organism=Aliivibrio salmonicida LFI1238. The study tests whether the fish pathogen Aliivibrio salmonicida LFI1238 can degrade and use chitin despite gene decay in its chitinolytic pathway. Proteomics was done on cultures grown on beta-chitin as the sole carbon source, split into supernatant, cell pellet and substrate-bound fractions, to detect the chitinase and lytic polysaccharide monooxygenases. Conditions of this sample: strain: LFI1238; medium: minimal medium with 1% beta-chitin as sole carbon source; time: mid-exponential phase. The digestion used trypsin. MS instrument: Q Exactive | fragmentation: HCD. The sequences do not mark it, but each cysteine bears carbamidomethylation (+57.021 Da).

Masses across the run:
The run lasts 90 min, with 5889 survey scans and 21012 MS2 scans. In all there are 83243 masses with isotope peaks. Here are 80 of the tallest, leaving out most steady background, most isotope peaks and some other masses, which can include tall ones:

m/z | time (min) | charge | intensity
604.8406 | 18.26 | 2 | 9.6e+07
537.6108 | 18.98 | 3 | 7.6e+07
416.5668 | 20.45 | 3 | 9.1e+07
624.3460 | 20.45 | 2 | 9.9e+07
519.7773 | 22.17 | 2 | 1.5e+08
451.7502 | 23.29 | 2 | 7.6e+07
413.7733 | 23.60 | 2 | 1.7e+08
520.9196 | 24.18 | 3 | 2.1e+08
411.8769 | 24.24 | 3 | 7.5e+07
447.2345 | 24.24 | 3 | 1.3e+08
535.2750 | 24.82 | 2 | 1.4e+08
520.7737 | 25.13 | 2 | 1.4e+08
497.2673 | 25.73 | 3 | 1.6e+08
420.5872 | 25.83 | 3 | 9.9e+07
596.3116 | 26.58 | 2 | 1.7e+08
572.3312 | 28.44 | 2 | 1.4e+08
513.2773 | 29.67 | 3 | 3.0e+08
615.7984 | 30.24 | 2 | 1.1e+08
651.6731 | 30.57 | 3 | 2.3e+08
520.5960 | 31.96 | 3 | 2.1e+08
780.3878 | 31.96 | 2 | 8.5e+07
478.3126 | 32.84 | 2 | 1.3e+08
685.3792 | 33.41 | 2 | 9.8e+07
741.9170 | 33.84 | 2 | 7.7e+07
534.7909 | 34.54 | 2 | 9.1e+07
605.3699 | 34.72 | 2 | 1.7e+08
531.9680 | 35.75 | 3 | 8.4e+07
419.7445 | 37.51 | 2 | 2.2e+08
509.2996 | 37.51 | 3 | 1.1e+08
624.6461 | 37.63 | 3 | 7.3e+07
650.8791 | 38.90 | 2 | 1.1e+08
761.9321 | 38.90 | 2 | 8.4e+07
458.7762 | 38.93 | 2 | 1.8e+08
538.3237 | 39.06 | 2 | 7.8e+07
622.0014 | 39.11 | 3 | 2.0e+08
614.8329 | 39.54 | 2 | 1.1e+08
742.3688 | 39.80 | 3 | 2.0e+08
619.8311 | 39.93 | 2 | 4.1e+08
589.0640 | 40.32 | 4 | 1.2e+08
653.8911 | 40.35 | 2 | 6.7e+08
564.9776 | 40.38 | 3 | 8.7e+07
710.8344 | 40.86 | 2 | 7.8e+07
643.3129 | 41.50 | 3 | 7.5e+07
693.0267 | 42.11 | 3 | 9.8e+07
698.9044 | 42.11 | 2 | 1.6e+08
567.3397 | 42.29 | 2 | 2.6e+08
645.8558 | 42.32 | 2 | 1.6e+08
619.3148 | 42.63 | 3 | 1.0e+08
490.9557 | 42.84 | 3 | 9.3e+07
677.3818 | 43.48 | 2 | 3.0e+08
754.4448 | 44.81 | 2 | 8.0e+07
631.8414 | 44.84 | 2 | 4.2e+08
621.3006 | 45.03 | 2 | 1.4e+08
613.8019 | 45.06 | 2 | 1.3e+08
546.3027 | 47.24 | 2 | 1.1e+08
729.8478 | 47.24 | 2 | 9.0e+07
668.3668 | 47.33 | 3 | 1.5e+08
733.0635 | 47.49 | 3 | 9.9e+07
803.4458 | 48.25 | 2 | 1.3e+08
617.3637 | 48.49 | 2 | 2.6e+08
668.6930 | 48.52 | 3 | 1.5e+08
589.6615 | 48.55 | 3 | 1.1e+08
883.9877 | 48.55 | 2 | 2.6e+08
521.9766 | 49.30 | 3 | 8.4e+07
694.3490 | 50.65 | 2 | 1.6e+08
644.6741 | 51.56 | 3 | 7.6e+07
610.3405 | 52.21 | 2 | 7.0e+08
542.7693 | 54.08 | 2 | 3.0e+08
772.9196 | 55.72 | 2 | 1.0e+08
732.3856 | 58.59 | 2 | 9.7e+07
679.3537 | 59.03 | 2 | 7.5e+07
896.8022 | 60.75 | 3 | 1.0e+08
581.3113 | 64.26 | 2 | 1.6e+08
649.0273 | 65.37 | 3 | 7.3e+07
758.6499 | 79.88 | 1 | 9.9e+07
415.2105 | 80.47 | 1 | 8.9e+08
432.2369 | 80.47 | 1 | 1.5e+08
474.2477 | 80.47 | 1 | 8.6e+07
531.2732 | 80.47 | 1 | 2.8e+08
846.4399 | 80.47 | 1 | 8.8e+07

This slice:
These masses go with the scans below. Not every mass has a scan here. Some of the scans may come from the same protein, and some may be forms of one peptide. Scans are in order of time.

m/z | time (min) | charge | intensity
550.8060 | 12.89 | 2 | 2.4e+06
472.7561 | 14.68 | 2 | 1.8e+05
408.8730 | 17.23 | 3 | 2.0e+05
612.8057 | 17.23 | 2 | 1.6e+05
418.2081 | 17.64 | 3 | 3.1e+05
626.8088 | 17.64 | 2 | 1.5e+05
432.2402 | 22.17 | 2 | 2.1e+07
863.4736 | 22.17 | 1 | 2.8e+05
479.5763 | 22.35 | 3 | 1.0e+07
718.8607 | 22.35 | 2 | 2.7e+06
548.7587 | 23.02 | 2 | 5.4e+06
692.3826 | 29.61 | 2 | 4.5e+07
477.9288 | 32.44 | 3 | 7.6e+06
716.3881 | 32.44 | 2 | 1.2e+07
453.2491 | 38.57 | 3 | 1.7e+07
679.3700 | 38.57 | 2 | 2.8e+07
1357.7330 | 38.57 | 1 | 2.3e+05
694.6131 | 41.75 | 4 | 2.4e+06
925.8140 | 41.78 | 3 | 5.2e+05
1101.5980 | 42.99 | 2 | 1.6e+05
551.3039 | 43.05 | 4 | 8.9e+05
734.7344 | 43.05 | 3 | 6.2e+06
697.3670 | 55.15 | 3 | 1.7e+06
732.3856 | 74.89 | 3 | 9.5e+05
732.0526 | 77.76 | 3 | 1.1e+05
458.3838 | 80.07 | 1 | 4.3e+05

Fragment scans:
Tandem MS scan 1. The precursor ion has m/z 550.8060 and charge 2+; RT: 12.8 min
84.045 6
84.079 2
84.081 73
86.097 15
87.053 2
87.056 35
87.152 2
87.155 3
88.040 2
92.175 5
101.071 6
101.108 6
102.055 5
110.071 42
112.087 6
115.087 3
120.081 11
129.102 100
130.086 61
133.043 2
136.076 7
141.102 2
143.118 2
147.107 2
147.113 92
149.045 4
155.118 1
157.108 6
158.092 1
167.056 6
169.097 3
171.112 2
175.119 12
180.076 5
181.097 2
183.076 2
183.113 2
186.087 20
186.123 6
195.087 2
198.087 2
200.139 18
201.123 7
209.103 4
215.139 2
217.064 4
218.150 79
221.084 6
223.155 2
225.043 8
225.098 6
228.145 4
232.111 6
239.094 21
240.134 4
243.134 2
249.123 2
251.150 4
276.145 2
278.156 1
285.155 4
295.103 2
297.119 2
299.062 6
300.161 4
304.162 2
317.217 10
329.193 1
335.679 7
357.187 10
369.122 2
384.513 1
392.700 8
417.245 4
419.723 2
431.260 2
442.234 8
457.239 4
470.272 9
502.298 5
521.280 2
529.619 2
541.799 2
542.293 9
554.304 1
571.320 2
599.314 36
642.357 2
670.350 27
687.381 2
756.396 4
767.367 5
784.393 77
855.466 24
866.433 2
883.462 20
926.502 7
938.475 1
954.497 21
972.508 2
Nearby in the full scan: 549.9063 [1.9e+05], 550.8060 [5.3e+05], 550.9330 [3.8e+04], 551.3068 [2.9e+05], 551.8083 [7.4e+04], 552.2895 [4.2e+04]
Best hit: RAELEANVAK - 0.99
Protein: Large ribosomal subunit protein bL9 (rplI, B6EMP3)
Fragment matches:
- 84.045: Imm-E-H2O
- 84.081: Imm-K-NH3
- 86.097: Imm-L/I
- 87.056: Imm-N
- 101.108: Imm-K
- 102.055: Imm-E
- 112.087: Imm-R-NH3
- 129.102: y_1-H2O+
- 130.086: y_1-NH3+
- 143.118: int(VA-CO)
- 147.113: y_1+
- 158.092: int(AN-CO)
- 171.112: int(VA)
- 186.087: int(AN)
- 200.139: y_2-H2O+
- 201.123: y_2-NH3+
- 215.139: int(EL-CO)
- 218.150: y_2+
- 228.145: b_2+
- 243.134: int(EL)
- 285.155: int(ANV)
- 300.161: b_5++
- 317.217: y_3+
- 329.193: a_3+
- 335.679: b_6++
- 357.187: b_3+
- 392.700: b_7++
- 431.260: y_4+
- 442.234: b_8++
- 470.272: b_4+
- 502.298: y_5+
- 541.799: precursor-H2O++
- 542.293: precursor-NH3++
- 571.320: a_5+
- 599.314: b_5+
- 642.357: a_6+
- 670.350: b_6+
- 756.396: a_7+
- 767.367: b_7-NH3+
- 784.393: b_7+
- 855.466: a_8+
- 866.433: b_8-NH3+
- 883.462: b_8+
- 926.502: a_9+
- 954.497: b_9+

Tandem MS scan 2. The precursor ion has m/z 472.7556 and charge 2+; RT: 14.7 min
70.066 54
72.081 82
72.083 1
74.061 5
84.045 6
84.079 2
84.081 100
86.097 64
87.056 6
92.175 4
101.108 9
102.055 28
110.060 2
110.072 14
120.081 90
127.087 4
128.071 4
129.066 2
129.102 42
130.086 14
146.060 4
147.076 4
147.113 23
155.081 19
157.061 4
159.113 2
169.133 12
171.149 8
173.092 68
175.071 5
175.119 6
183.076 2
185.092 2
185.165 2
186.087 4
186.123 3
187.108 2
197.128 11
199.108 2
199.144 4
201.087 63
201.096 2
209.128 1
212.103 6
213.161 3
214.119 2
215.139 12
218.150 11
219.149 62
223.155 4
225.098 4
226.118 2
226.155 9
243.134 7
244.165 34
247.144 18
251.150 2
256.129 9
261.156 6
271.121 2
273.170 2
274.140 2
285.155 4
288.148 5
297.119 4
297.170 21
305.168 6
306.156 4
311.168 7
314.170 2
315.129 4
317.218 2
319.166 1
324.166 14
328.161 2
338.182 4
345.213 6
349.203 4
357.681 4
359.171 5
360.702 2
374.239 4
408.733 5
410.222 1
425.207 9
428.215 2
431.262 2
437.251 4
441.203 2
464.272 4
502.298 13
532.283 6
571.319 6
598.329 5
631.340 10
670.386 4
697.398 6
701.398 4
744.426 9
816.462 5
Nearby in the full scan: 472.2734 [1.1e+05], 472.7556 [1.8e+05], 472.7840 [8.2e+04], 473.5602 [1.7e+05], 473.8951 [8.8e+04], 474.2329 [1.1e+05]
Relative to scan 1, the neutral mass is about 156.10 Da lighter. The peaks in common include scan 1's y_1+, y_2+, y_3+, y_4+ and y_5+. Moved by the same mass: scan 1's b_3+ to 201.087 (b_2+ here), b_4+ to 314.170 (b_3+ here).
Best hit: AELEANVAK - 0.99
Protein: Large ribosomal subunit protein bL9 (rplI, B6EMP3)
Fragment matches:
- 72.081: Imm-V
- 84.045: Imm-E-H2O
- 84.081: Imm-K-NH3
- 86.097: Imm-L/I
- 87.056: Imm-N
- 101.108: Imm-K
- 102.055: Imm-E
- 129.102: y_1-H2O+
- 130.086: y_1-NH3+
- 147.113: y_1+
- 173.092: a_2+
- 183.076: b_2-H2O+
- 201.087: b_2+
- 218.150: y_2+
- 285.155: int(ANV)
- 297.119: int(EAN-H2O)
- 314.170: b_3+
- 315.129: int(EAN)
- 317.218: y_3+
- 425.207: b_4-H2O+
- 428.215: int(LEAN)
- 431.262: y_4+
- 502.298: y_5+
- 631.340: y_6+
- 744.426: y_7+

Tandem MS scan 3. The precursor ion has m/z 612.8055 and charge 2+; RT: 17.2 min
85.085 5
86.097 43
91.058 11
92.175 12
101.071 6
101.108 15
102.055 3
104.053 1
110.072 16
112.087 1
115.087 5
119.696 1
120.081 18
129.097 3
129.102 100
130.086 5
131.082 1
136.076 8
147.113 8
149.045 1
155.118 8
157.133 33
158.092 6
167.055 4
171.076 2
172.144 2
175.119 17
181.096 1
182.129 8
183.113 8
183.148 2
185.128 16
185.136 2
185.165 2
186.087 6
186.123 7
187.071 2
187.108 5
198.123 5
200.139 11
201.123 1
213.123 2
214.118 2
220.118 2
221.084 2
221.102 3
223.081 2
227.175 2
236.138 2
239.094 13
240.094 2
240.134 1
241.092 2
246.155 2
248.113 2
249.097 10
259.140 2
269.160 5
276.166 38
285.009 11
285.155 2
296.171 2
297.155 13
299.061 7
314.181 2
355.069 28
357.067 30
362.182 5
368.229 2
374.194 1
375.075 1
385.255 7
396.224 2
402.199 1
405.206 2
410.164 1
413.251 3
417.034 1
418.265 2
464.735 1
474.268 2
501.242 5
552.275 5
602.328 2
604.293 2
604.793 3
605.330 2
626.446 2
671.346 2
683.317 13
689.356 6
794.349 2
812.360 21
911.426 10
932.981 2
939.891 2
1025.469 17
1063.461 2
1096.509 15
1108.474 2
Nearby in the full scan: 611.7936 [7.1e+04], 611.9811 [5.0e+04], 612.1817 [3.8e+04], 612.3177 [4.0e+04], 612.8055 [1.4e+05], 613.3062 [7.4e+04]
Best hit: KANVEMFETR - 0.99
Protein: Large ribosomal subunit protein bL9 (rplI, B6EMP3)
Fragment matches:
- 101.108: a_1+
- 102.055: Imm-E
- 104.053: Imm-M
- 112.087: Imm-R-NH3
- 120.081: Imm-F
- 158.092: y_1-NH3+
- 172.144: a_2+
- 175.119: y_1+
- 182.129: b_2-H2O+
- 183.113: b_2-NH3+
- 200.139: b_2+
- 259.140: y_2-NH3+
- 276.166: y_2+
- 285.155: int(ANV)
- 296.171: b_3-H2O+
- 297.155: b_3-NH3+
- 314.181: b_3+
- 385.255: a_4+
- 396.224: b_4-NH3+
- 405.206: y_3+
- 413.251: b_4+
- 552.275: y_4+
- 604.293: precursor-NH3++
- 604.793: precursor-NH3++ 13C
- 683.317: y_5+
- 794.349: y_6-H2O+
- 812.360: y_6+
- 911.426: y_7+
- 1025.469: y_8+
- 1096.509: y_9+

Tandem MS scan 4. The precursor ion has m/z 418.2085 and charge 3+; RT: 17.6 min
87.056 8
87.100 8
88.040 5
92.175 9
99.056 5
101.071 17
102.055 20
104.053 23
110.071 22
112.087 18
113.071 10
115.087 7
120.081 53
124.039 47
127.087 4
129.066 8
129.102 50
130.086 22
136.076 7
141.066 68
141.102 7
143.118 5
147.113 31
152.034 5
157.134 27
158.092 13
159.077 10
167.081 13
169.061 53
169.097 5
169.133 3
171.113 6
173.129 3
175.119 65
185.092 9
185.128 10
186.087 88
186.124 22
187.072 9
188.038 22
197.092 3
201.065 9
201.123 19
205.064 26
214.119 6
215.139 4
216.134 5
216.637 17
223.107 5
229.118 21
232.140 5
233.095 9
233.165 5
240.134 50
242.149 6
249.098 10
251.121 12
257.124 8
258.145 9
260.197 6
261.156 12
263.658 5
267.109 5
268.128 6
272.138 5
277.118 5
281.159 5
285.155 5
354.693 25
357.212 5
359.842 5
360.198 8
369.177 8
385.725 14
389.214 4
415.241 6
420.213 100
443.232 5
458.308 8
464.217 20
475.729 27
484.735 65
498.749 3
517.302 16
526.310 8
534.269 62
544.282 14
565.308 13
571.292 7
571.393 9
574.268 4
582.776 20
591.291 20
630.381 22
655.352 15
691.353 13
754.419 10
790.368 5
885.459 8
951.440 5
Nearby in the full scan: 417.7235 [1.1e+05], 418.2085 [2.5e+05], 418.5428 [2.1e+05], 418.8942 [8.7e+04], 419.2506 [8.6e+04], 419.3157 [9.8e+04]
Best hit: ANVEMFETRR - 0.99
Protein: Large ribosomal subunit protein bL9 (rplI, B6EMP3)
Fragment matches:
- 87.056: Imm-N
- 102.055: Imm-E
- 104.053: Imm-M
- 112.087: Imm-R-NH3
- 120.081: Imm-F
- 158.092: a_2+
- 169.061: b_2-NH3+
- 175.119: y_1+
- 186.087: b_2+
- 186.124: int(NV-CO)
- 201.123: int(VE-CO)
- 214.119: int(NV)
- 216.637: y_3++
- 229.118: int(VE)
- 268.128: b_3-NH3+
- 277.118: int(FE)
- 281.159: y_4++
- 285.155: b_3+
- 354.693: y_5++
- 415.241: y_3-NH3+
- 420.213: y_6++
- 475.729: y_7-H2O++
- 484.735: y_7++
- 534.269: y_8++
- 544.282: y_4-NH3+
- 582.776: y_9-NH3++
- 591.291: y_9++
- 691.353: y_5-NH3+
- 951.440: y_7-NH3+

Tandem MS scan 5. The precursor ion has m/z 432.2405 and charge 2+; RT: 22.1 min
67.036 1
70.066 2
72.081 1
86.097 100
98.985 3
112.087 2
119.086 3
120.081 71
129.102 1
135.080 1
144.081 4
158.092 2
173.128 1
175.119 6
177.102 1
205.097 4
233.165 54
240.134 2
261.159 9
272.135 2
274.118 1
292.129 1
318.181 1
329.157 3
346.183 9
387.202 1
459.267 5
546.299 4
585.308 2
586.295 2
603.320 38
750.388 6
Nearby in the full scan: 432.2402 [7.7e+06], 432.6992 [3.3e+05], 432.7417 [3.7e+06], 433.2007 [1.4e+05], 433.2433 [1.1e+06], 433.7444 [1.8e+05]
Best hit: LFGSIGNR - 0.99
Protein: Large ribosomal subunit protein bL9 (rplI, B6EMP3)
Fragment matches:
- 86.097: Imm-L/I
- 112.087: Imm-R-NH3
- 120.081: Imm-F
- 158.092: y_1-NH3+
- 175.119: y_1+
- 177.102: int(FG-CO)
- 205.097: int(FG)
- 233.165: a_2+
- 261.159: b_2+
- 272.135: y_2-NH3+
- 274.118: int(FGS-H2O)
- 292.129: int(FGS)
- 318.181: b_3+
- 329.157: y_3-NH3+
- 346.183: y_3+
- 387.202: b_4-H2O+
- 459.267: y_4+
- 546.299: y_5+
- 585.308: y_6-H2O+
- 586.295: y_6-NH3+
- 603.320: y_6+
- 750.388: y_7+

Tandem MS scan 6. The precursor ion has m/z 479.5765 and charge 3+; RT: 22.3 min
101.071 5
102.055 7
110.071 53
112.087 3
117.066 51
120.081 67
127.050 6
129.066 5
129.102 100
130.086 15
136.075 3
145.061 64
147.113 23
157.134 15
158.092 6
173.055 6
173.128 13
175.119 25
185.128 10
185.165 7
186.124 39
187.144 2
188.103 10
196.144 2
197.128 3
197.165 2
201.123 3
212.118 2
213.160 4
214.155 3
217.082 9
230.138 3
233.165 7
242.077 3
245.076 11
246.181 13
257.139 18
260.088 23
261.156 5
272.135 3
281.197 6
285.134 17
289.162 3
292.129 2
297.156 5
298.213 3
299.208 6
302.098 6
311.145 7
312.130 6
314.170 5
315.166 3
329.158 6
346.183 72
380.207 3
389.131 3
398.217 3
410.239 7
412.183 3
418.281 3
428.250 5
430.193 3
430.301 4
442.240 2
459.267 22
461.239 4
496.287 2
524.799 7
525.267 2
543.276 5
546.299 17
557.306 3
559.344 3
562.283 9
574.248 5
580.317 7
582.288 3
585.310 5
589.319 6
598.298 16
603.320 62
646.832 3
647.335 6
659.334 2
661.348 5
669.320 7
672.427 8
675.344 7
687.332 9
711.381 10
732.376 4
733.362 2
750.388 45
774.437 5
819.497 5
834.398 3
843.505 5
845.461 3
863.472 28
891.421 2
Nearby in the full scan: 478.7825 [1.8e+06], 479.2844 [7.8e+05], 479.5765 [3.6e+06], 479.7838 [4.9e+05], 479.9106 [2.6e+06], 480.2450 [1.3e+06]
Compared with scan 5, this peptide measures about 573.24 Da heavier. The peaks in common include that scan's y_1+, y_3+, y_4+, y_5+, y_6+ and y_7+. Moved by the same mass: that scan's b_2+ to 834.398 (b_8+ here), b_3+ to 891.421 (b_9+ here).
Best hit: SGDEGKLFGSIGNR - 0.99
Protein: Large ribosomal subunit protein bL9 (rplI, B6EMP3)
Fragment matches:
- 102.055: Imm-E
- 112.087: Imm-R-NH3
- 117.066: a_2+
- 120.081: Imm-F
- 127.050: b_2-H2O+
- 145.061: b_2+
- 158.092: y_1-NH3+
- 173.055: int(GD)
- 173.128: int(SI-CO)
- 175.119: y_1+
- 186.124: int(GK)
- 201.123: int(SI)
- 217.082: int(DE-CO)
- 230.138: y_4++
- 242.077: b_3-H2O+
- 245.076: int(DE)
- 260.088: b_3+
- 272.135: y_2-NH3+
- 289.162: y_2+
- 292.129: int(FGS)
- 297.156: int(EGK-H2O)
- 299.208: int(GKL)
- 302.098: int(GDE)
- 315.166: int(EGK)
- 329.158: y_3-NH3+
- 346.183: y_3+
- 389.131: b_4+
- 428.250: int(EGKL)
- 430.193: int(DEGK)
- 442.240: y_4-NH3+
- 459.267: y_4+
- 496.287: y_9++
- 524.799: y_10++
- 546.299: y_5+
- 574.248: b_6+
- 580.317: y_11-H2O++
- 585.310: y_6-H2O+
- 589.319: y_11++
- 603.320: y_6+
- 646.832: y_12++
- 659.334: a_7+
- 669.320: b_7-H2O+
- 675.344: y_13++
- 687.332: b_7+
- 732.376: y_7-H2O+
- 733.362: y_7-NH3+
- 750.388: y_7+
- 834.398: b_8+
- 845.461: y_8-H2O+
- 863.472: y_8+
- 891.421: b_9+
Another precursor seems to contribute: HFIEAIVK/2 at m/z 478.78, with y_1+ 147.113, y_2+ 246.181, b_2+ 285.134, b_3+ 398.217, y_4+ 430.301, y_5+ 559.344, b_5+ 598.298, y_6+ 672.427, b_6+ 711.381, y_7+ 819.497

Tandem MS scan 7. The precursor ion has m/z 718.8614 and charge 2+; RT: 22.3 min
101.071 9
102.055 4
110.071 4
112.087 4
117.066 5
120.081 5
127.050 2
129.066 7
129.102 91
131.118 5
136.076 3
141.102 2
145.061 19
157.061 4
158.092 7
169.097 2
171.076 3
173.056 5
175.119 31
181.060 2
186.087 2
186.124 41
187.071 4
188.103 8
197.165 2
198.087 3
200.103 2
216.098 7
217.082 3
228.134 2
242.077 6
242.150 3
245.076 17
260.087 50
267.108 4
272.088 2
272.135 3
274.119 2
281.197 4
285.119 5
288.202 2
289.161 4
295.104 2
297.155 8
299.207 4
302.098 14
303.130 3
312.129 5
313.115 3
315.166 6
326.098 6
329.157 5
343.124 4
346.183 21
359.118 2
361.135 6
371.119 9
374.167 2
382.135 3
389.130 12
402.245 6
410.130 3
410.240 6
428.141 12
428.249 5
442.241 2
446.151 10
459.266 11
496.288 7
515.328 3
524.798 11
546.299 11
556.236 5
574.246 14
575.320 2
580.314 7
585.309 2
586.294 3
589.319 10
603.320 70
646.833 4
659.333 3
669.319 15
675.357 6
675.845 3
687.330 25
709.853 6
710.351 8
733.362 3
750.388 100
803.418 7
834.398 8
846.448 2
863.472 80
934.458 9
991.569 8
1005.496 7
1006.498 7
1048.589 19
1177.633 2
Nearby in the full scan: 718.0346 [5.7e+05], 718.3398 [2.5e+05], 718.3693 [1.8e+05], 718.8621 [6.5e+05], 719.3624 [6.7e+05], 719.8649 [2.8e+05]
The same neutral mass as scan 6, in a different charge state and at about the same time. The peaks in common include scan 6's y_5+, y_6+, y_7+, y_8+, y_9++, y_10++, y_11++ and y_12++.
Best hit: SGDEGKLFGSIGNR - 0.99
Protein: Large ribosomal subunit protein bL9 (rplI, B6EMP3)
Fragment matches:
- 102.055: Imm-E
- 112.087: Imm-R-NH3
- 117.066: a_2+
- 120.081: Imm-F
- 127.050: b_2-H2O+
- 145.061: b_2+
- 158.092: y_1-NH3+
- 173.056: int(GD)
- 175.119: y_1+
- 186.124: int(GK)
- 187.071: int(EG)
- 217.082: int(DE-CO)
- 242.077: b_3-H2O+
- 245.076: int(DE)
- 260.087: b_3+
- 272.135: y_2-NH3+
- 289.161: y_2+
- 297.155: int(EGK-H2O)
- 299.207: int(GKL)
- 302.098: int(GDE)
- 315.166: int(EGK)
- 329.157: y_3-NH3+
- 346.183: y_3+
- 359.118: int(GDEG)
- 361.135: a_4+
- 371.119: b_4-H2O+
- 389.130: b_4+
- 428.141: b_5-H2O+
- 428.249: int(EGKL)
- 442.241: y_4-NH3+
- 446.151: b_5+
- 459.266: y_4+
- 496.288: y_9++
- 524.798: y_10++
- 546.299: y_5+
- 556.236: b_6-H2O+
- 574.246: b_6+
- 580.314: y_11-H2O++
- 585.309: y_6-H2O+
- 586.294: y_6-NH3+
- 589.319: y_11++
- 603.320: y_6+
- 646.833: y_12++
- 659.333: a_7+
- 669.319: b_7-H2O+
- 687.330: b_7+
- 709.853: precursor-H2O++
- 710.351: precursor-NH3++
- 733.362: y_7-NH3+
- 750.388: y_7+
- 834.398: b_8+
- 846.448: y_8-NH3+
- 863.472: y_8+
- 991.569: y_9+
- 1048.589: y_10+
- 1177.633: y_11+

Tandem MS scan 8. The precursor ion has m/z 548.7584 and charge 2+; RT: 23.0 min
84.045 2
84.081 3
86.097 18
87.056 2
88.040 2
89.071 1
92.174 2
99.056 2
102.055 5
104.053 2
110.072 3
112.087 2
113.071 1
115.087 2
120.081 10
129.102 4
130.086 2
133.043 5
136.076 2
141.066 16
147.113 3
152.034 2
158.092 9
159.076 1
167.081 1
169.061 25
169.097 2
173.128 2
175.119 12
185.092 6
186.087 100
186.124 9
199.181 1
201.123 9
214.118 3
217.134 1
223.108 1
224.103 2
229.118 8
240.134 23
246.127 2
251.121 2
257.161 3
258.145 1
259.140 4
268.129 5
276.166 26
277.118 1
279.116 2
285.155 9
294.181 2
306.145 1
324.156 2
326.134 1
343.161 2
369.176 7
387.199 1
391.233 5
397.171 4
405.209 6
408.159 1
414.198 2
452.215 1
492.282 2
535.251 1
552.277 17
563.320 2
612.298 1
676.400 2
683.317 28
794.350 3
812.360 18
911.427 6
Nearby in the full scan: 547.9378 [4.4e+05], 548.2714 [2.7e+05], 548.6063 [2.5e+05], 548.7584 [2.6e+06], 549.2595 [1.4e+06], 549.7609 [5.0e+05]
Against scan 3, the neutral mass is about 128.09 Da lighter. Recurring here: scan 3's y_1+, y_2+, y_3+, y_4+, y_5+, y_6+ and y_7+. Moved by the same mass: that scan's b_3+ to 186.087 (b_2+ here), b_4+ to 285.155 (b_3+ here).
Best hit: ANVEMFETR - 0.99
Protein: Large ribosomal subunit protein bL9 (rplI, B6EMP3)
Fragment matches:
- 84.045: Imm-E-H2O
- 87.056: Imm-N
- 102.055: Imm-E
- 104.053: Imm-M
- 112.087: Imm-R-NH3
- 120.081: Imm-F
- 158.092: a_2+
- 169.061: b_2-NH3+
- 175.119: y_1+
- 186.087: b_2+
- 186.124: int(NV-CO)
- 201.123: int(VE-CO)
- 214.118: int(NV)
- 229.118: int(VE)
- 251.121: int(MF-CO)
- 257.161: a_3+
- 259.140: y_2-NH3+
- 268.129: b_3-NH3+
- 276.166: y_2+
- 277.118: int(FE)
- 279.116: int(MF)
- 285.155: b_3+
- 343.161: int(NVE)
- 387.199: y_3-H2O+
- 397.171: b_4-NH3+
- 405.209: y_3+
- 408.159: int(EMF)
- 414.198: b_4+
- 535.251: y_4-NH3+
- 552.277: y_4+
- 683.317: y_5+
- 794.350: y_6-H2O+
- 812.360: y_6+
- 911.427: y_7+

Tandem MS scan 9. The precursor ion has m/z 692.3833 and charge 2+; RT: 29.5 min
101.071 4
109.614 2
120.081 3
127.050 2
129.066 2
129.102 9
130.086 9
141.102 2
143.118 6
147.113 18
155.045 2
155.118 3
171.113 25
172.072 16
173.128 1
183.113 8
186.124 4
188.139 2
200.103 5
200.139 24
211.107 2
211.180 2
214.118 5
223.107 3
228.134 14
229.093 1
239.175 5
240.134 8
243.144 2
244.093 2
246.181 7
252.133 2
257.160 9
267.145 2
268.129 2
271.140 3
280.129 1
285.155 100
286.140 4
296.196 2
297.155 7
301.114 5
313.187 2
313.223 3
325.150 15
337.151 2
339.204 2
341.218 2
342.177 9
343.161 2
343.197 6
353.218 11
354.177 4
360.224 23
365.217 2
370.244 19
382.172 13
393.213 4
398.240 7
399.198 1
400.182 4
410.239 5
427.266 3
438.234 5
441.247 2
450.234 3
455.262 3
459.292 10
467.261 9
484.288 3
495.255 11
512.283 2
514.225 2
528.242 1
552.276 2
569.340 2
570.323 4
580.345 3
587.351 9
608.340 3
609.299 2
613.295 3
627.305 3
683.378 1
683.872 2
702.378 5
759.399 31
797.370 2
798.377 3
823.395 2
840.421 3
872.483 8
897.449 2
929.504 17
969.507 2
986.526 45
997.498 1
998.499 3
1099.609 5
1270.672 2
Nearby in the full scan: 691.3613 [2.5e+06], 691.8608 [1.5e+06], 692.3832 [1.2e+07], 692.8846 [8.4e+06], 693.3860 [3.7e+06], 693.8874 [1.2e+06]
Best hit: IGNLGGLGDQVNVK - 0.99
Protein: Large ribosomal subunit protein bL9 (rplI, B6EMP3)
Fragment matches:
- 101.071: Imm-Q
- 129.102: y_1-H2O+
- 130.086: y_1-NH3+
- 143.118: a_2+
- 147.113: y_1+
- 171.113: b_2+
- 172.072: int(GN)
- 186.124: int(VN-CO)
- 200.139: int(NL-CO)
- 214.118: int(VN)
- 228.134: int(NL)
- 244.093: int(DQ)
- 246.181: y_2+
- 257.160: a_3+
- 267.145: b_3-H2O+
- 268.129: b_3-NH3+
- 285.155: b_3+
- 286.140: int(LGD)
- 301.114: int(GDQ)
- 313.187: int(VNV)
- 341.218: int(LGGL)
- 342.177: int(QVN)
- 343.161: int(DQV)
- 343.197: y_3-NH3+
- 360.224: y_3+
- 370.244: a_4+
- 398.240: b_4+
- 400.182: int(GDQV)
- 427.266: a_5+
- 438.234: b_5-NH3+
- 441.247: int(QVNV)
- 455.262: b_5+
- 459.292: y_4+
- 484.288: a_6+
- 495.255: b_6-NH3+
- 512.283: b_6+
- 570.323: y_5-NH3+
- 587.351: y_5+
- 608.340: b_7-NH3+
- 683.378: precursor-H2O++
- 683.872: precursor-NH3++
- 702.378: y_6+
- 759.399: y_7+
- 872.483: y_8+
- 929.504: y_9+
- 969.507: y_10-NH3+
- 986.526: y_10+
- 1099.609: y_11+
- 1270.672: y_13+

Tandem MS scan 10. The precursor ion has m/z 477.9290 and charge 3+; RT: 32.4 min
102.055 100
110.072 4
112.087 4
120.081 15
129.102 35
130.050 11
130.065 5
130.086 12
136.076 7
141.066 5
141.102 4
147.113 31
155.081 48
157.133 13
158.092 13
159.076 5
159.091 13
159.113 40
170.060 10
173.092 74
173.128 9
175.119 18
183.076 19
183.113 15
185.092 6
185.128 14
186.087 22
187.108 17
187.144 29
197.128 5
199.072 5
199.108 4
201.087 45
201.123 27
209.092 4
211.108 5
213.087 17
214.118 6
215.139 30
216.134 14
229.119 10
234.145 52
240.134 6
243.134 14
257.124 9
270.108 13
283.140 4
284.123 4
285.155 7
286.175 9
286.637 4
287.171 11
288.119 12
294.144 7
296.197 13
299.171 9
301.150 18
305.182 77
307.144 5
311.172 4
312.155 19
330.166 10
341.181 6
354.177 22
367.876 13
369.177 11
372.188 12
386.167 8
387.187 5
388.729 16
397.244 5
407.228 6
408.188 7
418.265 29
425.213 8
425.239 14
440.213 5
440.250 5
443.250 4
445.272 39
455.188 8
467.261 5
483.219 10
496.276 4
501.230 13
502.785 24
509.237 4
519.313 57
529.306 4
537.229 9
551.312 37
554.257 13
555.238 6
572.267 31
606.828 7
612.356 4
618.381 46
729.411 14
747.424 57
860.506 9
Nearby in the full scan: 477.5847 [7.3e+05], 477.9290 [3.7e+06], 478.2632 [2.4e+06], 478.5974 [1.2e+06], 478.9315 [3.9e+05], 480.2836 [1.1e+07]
Best hit: AESVNALEVTIASK - 0.99
Protein: Large ribosomal subunit protein bL9 (rplI, B6EMP3)
Fragment matches:
- 102.055: Imm-E
- 129.102: y_1-H2O+
- 130.086: y_1-NH3+
- 141.066: int(AS-H2O)
- 147.113: y_1+
- 157.133: int(AL-CO)
- 158.092: int(NA-CO)
- 159.076: int(AS)
- 159.113: int(SV-CO)
- 173.092: a_2+
- 183.076: b_2-H2O+
- 185.128: int(AL)
- 186.087: int(NA)
- 187.108: int(SV)
- 187.144: int(TI-CO)
- 197.128: int(TI-H2O)
- 201.087: b_2+
- 201.123: y_4-NH3++
- 211.108: int(EV-H2O)
- 214.118: int(VN)
- 215.139: int(TI)
- 216.134: y_2-H2O+
- 229.119: int(EV)
- 234.145: y_2+
- 243.134: int(LE)
- 270.108: b_3-H2O+
- 283.140: int(SVN-H2O)
- 285.155: int(VNA)
- 286.175: int(TIA)
- 287.171: y_3-H2O+
- 288.119: b_3+
- 299.171: int(NAL)
- 301.150: int(SVN)
- 305.182: y_3+
- 312.155: int(EVT-H2O)
- 330.166: int(EVT)
- 369.177: b_4-H2O+
- 372.188: int(SVNA)
- 387.187: b_4+
- 418.265: y_4+
- 443.250: int(LEVT)
- 483.219: b_5-H2O+
- 501.230: b_5+
- 519.313: y_5+
- 554.257: b_6-H2O+
- 555.238: b_6-NH3+
- 572.267: b_6+
- 618.381: y_6+
- 729.411: y_7-H2O+
- 747.424: y_7+
- 860.506: y_8+

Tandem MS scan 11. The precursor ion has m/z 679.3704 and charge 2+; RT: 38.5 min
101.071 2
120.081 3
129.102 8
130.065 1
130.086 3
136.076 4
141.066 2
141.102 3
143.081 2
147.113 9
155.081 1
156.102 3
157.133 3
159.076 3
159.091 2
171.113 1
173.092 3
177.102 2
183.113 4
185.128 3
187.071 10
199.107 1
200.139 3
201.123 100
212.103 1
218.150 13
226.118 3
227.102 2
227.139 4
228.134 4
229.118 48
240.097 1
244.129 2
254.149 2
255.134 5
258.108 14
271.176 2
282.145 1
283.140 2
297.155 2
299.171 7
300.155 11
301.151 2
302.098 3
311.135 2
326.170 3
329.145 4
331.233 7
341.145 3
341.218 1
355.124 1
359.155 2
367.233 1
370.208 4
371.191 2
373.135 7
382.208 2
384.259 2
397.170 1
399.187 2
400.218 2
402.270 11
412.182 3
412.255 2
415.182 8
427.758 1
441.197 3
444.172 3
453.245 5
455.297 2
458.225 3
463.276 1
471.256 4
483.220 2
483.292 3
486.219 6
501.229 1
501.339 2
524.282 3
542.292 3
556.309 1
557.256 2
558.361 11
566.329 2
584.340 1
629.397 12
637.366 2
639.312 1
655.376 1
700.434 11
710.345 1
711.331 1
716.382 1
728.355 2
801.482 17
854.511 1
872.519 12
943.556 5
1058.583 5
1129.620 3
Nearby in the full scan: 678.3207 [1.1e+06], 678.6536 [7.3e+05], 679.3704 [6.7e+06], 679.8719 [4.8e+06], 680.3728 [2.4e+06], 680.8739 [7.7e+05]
Best hit: DIADAATAAGVAIAK - 0.99
Protein: Large ribosomal subunit protein bL9 (rplI, B6EMP3)
Fragment matches:
- 129.102: y_1-H2O+
- 130.086: y_1-NH3+
- 143.081: int(AA)
- 147.113: y_1+
- 155.081: int(AT-H2O)
- 157.133: int(IA-CO)
- 159.076: int(AD-CO)
- 171.113: int(VA)
- 173.092: int(AT)
- 185.128: int(IA)
- 187.071: int(AD)
- 200.139: y_2-H2O+
- 201.123: a_2+
- 218.150: y_2+
- 226.118: int(AAT-H2O)
- 228.134: int(AGV)
- 229.118: b_2+
- 244.129: int(AAT)
- 258.108: int(ADA)
- 282.145: b_3-H2O+
- 299.171: int(AAGV)
- 300.155: b_3+
- 301.151: int(TAAG)
- 329.145: int(ADAA)
- 331.233: y_3+
- 341.218: int(GVAI)
- 359.155: int(DAAT)
- 371.191: int(IADA)
- 384.259: y_4-H2O+
- 397.170: b_4-H2O+
- 402.270: y_4+
- 415.182: b_4+
- 427.758: y_10-H2O++
- 458.225: a_5+
- 463.276: y_11-H2O++
- 486.219: b_5+
- 501.339: y_5+
- 556.309: y_13-H2O++
- 557.256: b_6+
- 558.361: y_6+
- 629.397: y_7+
- 700.434: y_8+
- 711.331: b_8-H2O+
- 801.482: y_9+
- 854.511: y_10-H2O+
- 872.519: y_10+
- 943.556: y_11+
- 1058.583: y_12+
- 1129.620: y_13+

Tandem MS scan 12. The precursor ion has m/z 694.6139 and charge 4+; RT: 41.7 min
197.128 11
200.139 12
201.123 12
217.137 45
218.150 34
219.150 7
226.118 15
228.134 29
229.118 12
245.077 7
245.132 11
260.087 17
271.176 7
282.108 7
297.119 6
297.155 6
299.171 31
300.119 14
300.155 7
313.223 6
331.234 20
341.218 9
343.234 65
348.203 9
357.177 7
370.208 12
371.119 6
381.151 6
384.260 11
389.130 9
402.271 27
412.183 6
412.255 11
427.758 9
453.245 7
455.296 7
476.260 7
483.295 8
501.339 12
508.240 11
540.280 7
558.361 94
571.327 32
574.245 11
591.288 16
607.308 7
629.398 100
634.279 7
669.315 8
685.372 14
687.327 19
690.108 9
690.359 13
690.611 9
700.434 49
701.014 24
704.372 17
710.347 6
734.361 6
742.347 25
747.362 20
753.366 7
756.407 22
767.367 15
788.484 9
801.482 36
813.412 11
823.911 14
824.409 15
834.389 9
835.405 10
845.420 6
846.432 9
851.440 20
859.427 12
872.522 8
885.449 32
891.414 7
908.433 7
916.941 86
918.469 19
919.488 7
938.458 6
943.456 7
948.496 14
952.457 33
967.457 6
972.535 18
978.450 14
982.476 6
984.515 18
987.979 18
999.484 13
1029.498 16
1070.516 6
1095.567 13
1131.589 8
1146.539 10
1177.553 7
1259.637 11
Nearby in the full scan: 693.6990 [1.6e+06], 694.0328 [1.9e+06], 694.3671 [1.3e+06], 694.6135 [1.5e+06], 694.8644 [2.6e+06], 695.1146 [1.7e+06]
Relative to scan 7, the neutral mass is about 1338.72 Da heavier. The peaks in common include that scan's b_3+, b_4+, b_6+ and b_7+.
Best hit: SGDEGKLFGSIGNRDIADAATAAGVAIAK - 0.99
Protein: Large ribosomal subunit protein bL9 (rplI, B6EMP3)
Fragment matches:
- 200.139: y_2-H2O+
- 201.123: y_2-NH3+
- 218.150: y_2+
- 228.134: int(AGV)
- 229.118: int(DI)
- 245.077: int(DE)
- 260.087: b_3+
- 299.171: int(AAGV)
- 300.155: int(DIA)
- 313.223: y_3-H2O+
- 331.234: y_3+
- 341.218: int(GVAI)
- 371.119: b_4-H2O+
- 384.260: y_4-H2O+
- 389.130: b_4+
- 402.271: y_4+
- 427.758: y_10-H2O++
- 501.339: y_5+
- 558.361: y_6+
- 574.245: b_6+
- 629.398: y_7+
- 669.315: b_7-H2O+
- 687.327: b_7+
- 690.108: precursor-H2O++++
- 690.359: precursor-NH3++++
- 690.611: precursor-NH3++++ 13C
- 700.434: y_8+
- 767.367: b_15++
- 801.482: y_9+
- 823.911: b_16++
- 824.409: b_16++ 13C
- 859.427: b_17++
- 872.522: y_10+
- 891.414: b_9+
- 908.433: b_18-NH3++
- 916.941: b_18++
- 943.456: b_19-H2O++
- 952.457: b_19++
- 978.450: b_10+
- 987.979: b_20++
- 1029.498: b_21-H2O++

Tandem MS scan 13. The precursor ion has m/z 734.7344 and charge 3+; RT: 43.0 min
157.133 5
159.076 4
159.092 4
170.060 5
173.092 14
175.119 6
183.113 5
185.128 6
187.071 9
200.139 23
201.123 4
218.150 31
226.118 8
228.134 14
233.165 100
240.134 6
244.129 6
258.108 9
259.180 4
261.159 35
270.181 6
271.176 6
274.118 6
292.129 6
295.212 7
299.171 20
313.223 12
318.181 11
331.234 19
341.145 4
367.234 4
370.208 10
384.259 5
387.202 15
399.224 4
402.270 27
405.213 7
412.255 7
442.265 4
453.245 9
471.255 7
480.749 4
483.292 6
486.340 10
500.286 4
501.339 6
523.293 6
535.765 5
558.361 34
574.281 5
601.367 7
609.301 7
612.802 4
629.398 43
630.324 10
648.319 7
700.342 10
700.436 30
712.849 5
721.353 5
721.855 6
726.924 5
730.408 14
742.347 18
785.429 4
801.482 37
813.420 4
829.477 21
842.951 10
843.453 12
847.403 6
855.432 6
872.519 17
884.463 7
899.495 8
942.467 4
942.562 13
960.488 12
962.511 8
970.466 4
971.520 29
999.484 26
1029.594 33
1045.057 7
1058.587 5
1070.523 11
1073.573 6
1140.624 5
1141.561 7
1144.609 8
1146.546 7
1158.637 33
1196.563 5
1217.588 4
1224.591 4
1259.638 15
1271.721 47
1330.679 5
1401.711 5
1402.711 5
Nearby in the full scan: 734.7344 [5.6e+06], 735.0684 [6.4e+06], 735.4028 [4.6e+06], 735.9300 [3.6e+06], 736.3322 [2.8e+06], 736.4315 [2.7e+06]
Against scan 12, the neutral mass is about 573.25 Da lighter. Shared peaks include that scan's y_3+, y_4+, y_5+, y_6+, y_7+, y_8+, y_9+ and y_10+. Shifted by that mass, divided by the ion's charge: scan 12's b_10+ to 405.213 (b_4+ here), b_15++ to 480.749 (b_9++ here), b_18++ to 630.324 (b_12++ here).
Best hit: LFGSIGNRDIADAATAAGVAIAK - 0.99
Protein: Large ribosomal subunit protein bL9 (rplI, B6EMP3)
Fragment matches:
- 157.133: int(IA-CO)
- 159.076: int(AD-CO)
- 173.092: int(AT)
- 185.128: int(IA)
- 187.071: int(AD)
- 200.139: y_2-H2O+
- 201.123: y_2-NH3+
- 218.150: y_2+
- 226.118: int(AAT-H2O)
- 228.134: int(AGV)
- 233.165: a_2+
- 244.129: int(AAT)
- 258.108: int(ADA)
- 261.159: b_2+
- 274.118: int(FGS-H2O)
- 292.129: int(FGS)
- 299.171: int(AAGV)
- 313.223: y_3-H2O+
- 318.181: b_3+
- 331.234: y_3+
- 384.259: y_4-H2O+
- 387.202: b_4-H2O+
- 402.270: y_4+
- 405.213: b_4+
- 480.749: b_9++
- 500.286: b_5-H2O+
- 501.339: y_5+
- 558.361: y_6+
- 629.398: y_7+
- 630.324: b_12++
- 700.436: y_8+
- 801.482: y_9+
- 842.951: y_18++
- 843.453: y_18++ 13C
- 872.519: y_10+
- 899.495: y_19++
- 960.488: b_9+
- 962.511: y_21-H2O++
- 971.520: y_21++
- 1045.057: y_22++
- 1058.587: y_12+
- 1073.573: b_10+
- 1144.609: b_11+
- 1259.638: b_12+
- 1330.679: b_13+
- 1401.711: b_14+
- 1402.711: b_14+ 13C

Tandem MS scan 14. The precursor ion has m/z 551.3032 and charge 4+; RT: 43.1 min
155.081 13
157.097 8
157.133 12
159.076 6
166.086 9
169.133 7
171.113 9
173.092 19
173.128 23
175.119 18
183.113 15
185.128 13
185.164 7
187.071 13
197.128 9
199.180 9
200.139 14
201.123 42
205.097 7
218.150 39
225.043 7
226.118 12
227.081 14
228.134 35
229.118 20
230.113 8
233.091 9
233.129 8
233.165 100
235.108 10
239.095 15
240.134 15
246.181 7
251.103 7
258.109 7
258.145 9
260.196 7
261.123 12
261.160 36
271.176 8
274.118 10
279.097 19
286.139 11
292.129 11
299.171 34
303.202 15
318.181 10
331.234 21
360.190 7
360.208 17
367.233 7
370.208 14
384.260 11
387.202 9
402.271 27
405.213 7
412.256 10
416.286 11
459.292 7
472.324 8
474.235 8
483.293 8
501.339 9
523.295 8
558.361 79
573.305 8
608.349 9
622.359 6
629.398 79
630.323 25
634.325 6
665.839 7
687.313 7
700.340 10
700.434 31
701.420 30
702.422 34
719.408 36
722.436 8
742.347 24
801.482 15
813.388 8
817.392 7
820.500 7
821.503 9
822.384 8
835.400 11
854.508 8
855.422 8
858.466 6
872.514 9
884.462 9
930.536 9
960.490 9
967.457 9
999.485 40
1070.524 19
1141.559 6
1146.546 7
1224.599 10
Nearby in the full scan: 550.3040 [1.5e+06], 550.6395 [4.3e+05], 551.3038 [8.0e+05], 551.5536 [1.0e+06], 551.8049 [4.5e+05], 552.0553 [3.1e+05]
The same neutral mass as scan 13, at another charge and at about the same time. Shared peaks include scan 13's y_3+, y_4+, y_5+, y_6+, y_7+, y_8+, y_9+ and y_10+.
Best hit: LFGSIGNRDIADAATAAGVAIAK - 0.99
Protein: Large ribosomal subunit protein bL9 (rplI, B6EMP3)
Fragment matches:
- 200.139: y_2-H2O+
- 201.123: y_2-NH3+
- 218.150: y_2+
- 228.134: int(AGV)
- 233.165: a_2+
- 240.134: int(GSI-H2O)
- 258.109: int(ADA)
- 258.145: int(GSI)
- 261.160: b_2+
- 274.118: int(FGS-H2O)
- 292.129: int(FGS)
- 299.171: int(AAGV)
- 318.181: b_3+
- 331.234: y_3+
- 384.260: y_4-H2O+
- 387.202: b_4-H2O+
- 402.271: y_4+
- 405.213: b_4+
- 501.339: y_5+
- 558.361: y_6+
- 629.398: y_7+
- 630.323: b_12++
- 665.839: b_13++
- 700.434: y_8+
- 801.482: y_9+
- 854.508: y_10-H2O+
- 872.514: y_10+
- 960.490: b_9+

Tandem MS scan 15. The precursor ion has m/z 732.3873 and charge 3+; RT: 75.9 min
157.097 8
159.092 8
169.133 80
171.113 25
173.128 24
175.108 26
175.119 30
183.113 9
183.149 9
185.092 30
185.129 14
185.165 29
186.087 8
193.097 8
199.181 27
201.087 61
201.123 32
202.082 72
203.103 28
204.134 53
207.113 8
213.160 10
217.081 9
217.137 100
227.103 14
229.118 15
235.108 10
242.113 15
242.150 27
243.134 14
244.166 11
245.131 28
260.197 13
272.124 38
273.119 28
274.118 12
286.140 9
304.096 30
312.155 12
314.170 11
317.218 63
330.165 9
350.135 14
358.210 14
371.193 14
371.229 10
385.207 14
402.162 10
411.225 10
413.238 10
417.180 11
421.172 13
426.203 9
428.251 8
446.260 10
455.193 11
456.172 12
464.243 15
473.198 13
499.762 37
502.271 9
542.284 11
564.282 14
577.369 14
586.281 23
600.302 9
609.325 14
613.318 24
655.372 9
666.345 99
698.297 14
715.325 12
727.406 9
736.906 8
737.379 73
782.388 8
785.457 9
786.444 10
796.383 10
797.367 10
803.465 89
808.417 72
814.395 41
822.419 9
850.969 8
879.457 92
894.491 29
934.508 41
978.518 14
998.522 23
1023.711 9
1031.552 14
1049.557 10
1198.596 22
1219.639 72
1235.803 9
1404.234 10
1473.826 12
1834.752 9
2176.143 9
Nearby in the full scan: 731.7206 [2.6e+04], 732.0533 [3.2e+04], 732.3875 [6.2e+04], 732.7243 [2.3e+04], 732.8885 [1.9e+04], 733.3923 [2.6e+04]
Best hit: TTGSFEVSIQLHSEVFATLK selected as M+1 - 0.90
Protein: Large ribosomal subunit protein bL9 (rplI, B6EMP3)
Fragment matches:
- 175.108: a_2+
- 185.092: b_2-H2O+
- 203.103: b_2+
- 242.113: b_3-H2O+
- 260.197: y_2+
- 736.906: y_13++
- 786.444: y_14++
- 850.969: y_15++
- 894.491: y_8+
- 1031.552: y_9+

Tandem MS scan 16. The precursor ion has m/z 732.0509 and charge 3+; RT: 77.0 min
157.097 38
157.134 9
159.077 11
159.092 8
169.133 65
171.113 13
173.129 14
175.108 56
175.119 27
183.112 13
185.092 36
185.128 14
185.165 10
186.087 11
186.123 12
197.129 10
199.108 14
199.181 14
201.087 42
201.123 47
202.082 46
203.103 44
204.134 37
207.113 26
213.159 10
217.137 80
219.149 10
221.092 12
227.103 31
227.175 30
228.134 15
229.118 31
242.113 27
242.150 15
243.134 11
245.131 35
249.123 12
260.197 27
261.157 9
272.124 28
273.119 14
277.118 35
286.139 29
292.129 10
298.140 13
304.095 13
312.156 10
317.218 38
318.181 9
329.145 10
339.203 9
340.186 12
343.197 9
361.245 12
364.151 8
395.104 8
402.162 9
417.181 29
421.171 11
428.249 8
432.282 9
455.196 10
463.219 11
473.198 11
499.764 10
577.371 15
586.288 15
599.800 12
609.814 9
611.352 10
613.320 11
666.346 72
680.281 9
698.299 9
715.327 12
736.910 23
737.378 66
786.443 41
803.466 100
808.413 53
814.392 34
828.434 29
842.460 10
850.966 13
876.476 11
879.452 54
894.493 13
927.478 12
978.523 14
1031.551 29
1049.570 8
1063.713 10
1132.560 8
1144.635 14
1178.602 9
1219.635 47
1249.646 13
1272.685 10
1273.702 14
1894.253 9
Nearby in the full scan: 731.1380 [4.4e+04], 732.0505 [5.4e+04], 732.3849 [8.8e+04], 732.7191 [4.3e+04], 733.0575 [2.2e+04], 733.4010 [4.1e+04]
Best hit: TTGSFEVSIQLHSEVFATLK - 0.99
Protein: Large ribosomal subunit protein bL9 (rplI, B6EMP3)
Fragment matches:
- 175.108: a_2+
- 185.092: b_2-H2O+
- 203.103: b_2+
- 242.113: b_3-H2O+
- 260.197: y_2+
- 292.129: int(GSF)
- 318.181: int(VFA)
- 329.145: b_4-H2O+
- 361.245: y_3+
- 364.151: int(SFE)
- 421.171: int(GSFE)
- 428.249: int(VSIQ)
- 432.282: y_4+
- 463.219: int(SFEV)
- 736.910: y_13++
- 786.443: y_14++
- 850.966: y_15++
- 876.476: y_8-H2O+
- 894.493: y_8+
- 1031.551: y_9+
- 1144.635: y_10+
- 1272.685: y_11+

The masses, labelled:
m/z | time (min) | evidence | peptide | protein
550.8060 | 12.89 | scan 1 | RAELEANVAK | rplI
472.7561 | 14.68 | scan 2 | AELEANVAK | rplI
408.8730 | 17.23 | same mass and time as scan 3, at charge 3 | KANVEMFETR | rplI
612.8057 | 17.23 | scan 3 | KANVEMFETR | rplI
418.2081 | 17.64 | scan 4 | ANVEMFETRR | rplI
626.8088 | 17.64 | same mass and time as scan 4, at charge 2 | ANVEMFETRR | rplI
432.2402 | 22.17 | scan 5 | LFGSIGNR | rplI
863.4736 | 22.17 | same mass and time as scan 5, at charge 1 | LFGSIGNR | rplI
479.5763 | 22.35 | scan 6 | SGDEGKLFGSIGNR | rplI
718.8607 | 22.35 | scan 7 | SGDEGKLFGSIGNR | rplI
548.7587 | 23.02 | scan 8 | ANVEMFETR | rplI
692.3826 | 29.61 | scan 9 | IGNLGGLGDQVNVK | rplI
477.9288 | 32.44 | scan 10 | AESVNALEVTIASK | rplI
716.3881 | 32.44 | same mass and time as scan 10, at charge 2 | AESVNALEVTIASK | rplI
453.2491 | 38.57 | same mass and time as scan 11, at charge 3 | DIADAATAAGVAIAK | rplI
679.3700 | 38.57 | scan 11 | DIADAATAAGVAIAK | rplI
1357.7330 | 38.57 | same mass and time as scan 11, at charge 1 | DIADAATAAGVAIAK | rplI
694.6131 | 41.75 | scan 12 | SGDEGKLFGSIGNRDIADAATAAGVAIAK | rplI
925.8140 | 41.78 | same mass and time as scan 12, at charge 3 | SGDEGKLFGSIGNRDIADAATAAGVAIAK | rplI
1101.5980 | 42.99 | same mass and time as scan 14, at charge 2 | LFGSIGNRDIADAATAAGVAIAK | rplI
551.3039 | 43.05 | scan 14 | LFGSIGNRDIADAATAAGVAIAK | rplI
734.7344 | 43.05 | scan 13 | LFGSIGNRDIADAATAAGVAIAK | rplI
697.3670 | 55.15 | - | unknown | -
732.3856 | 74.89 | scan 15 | TTGSFEVSIQLHSEVFATLK selected as M+1 | rplI
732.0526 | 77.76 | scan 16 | TTGSFEVSIQLHSEVFATLK | rplI
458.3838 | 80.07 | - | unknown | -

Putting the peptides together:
- Scans 1, 2, 3, 4, 5, 6, 7, 8, 9, 10, 11, 12, 13, 14, 15 and 16: 13 peptides of Large ribosomal subunit protein bL9 (rplI, B6EMP3). These scans cover residues 9-22, 41-60, 69-111 and 123-142 of its 149 residues.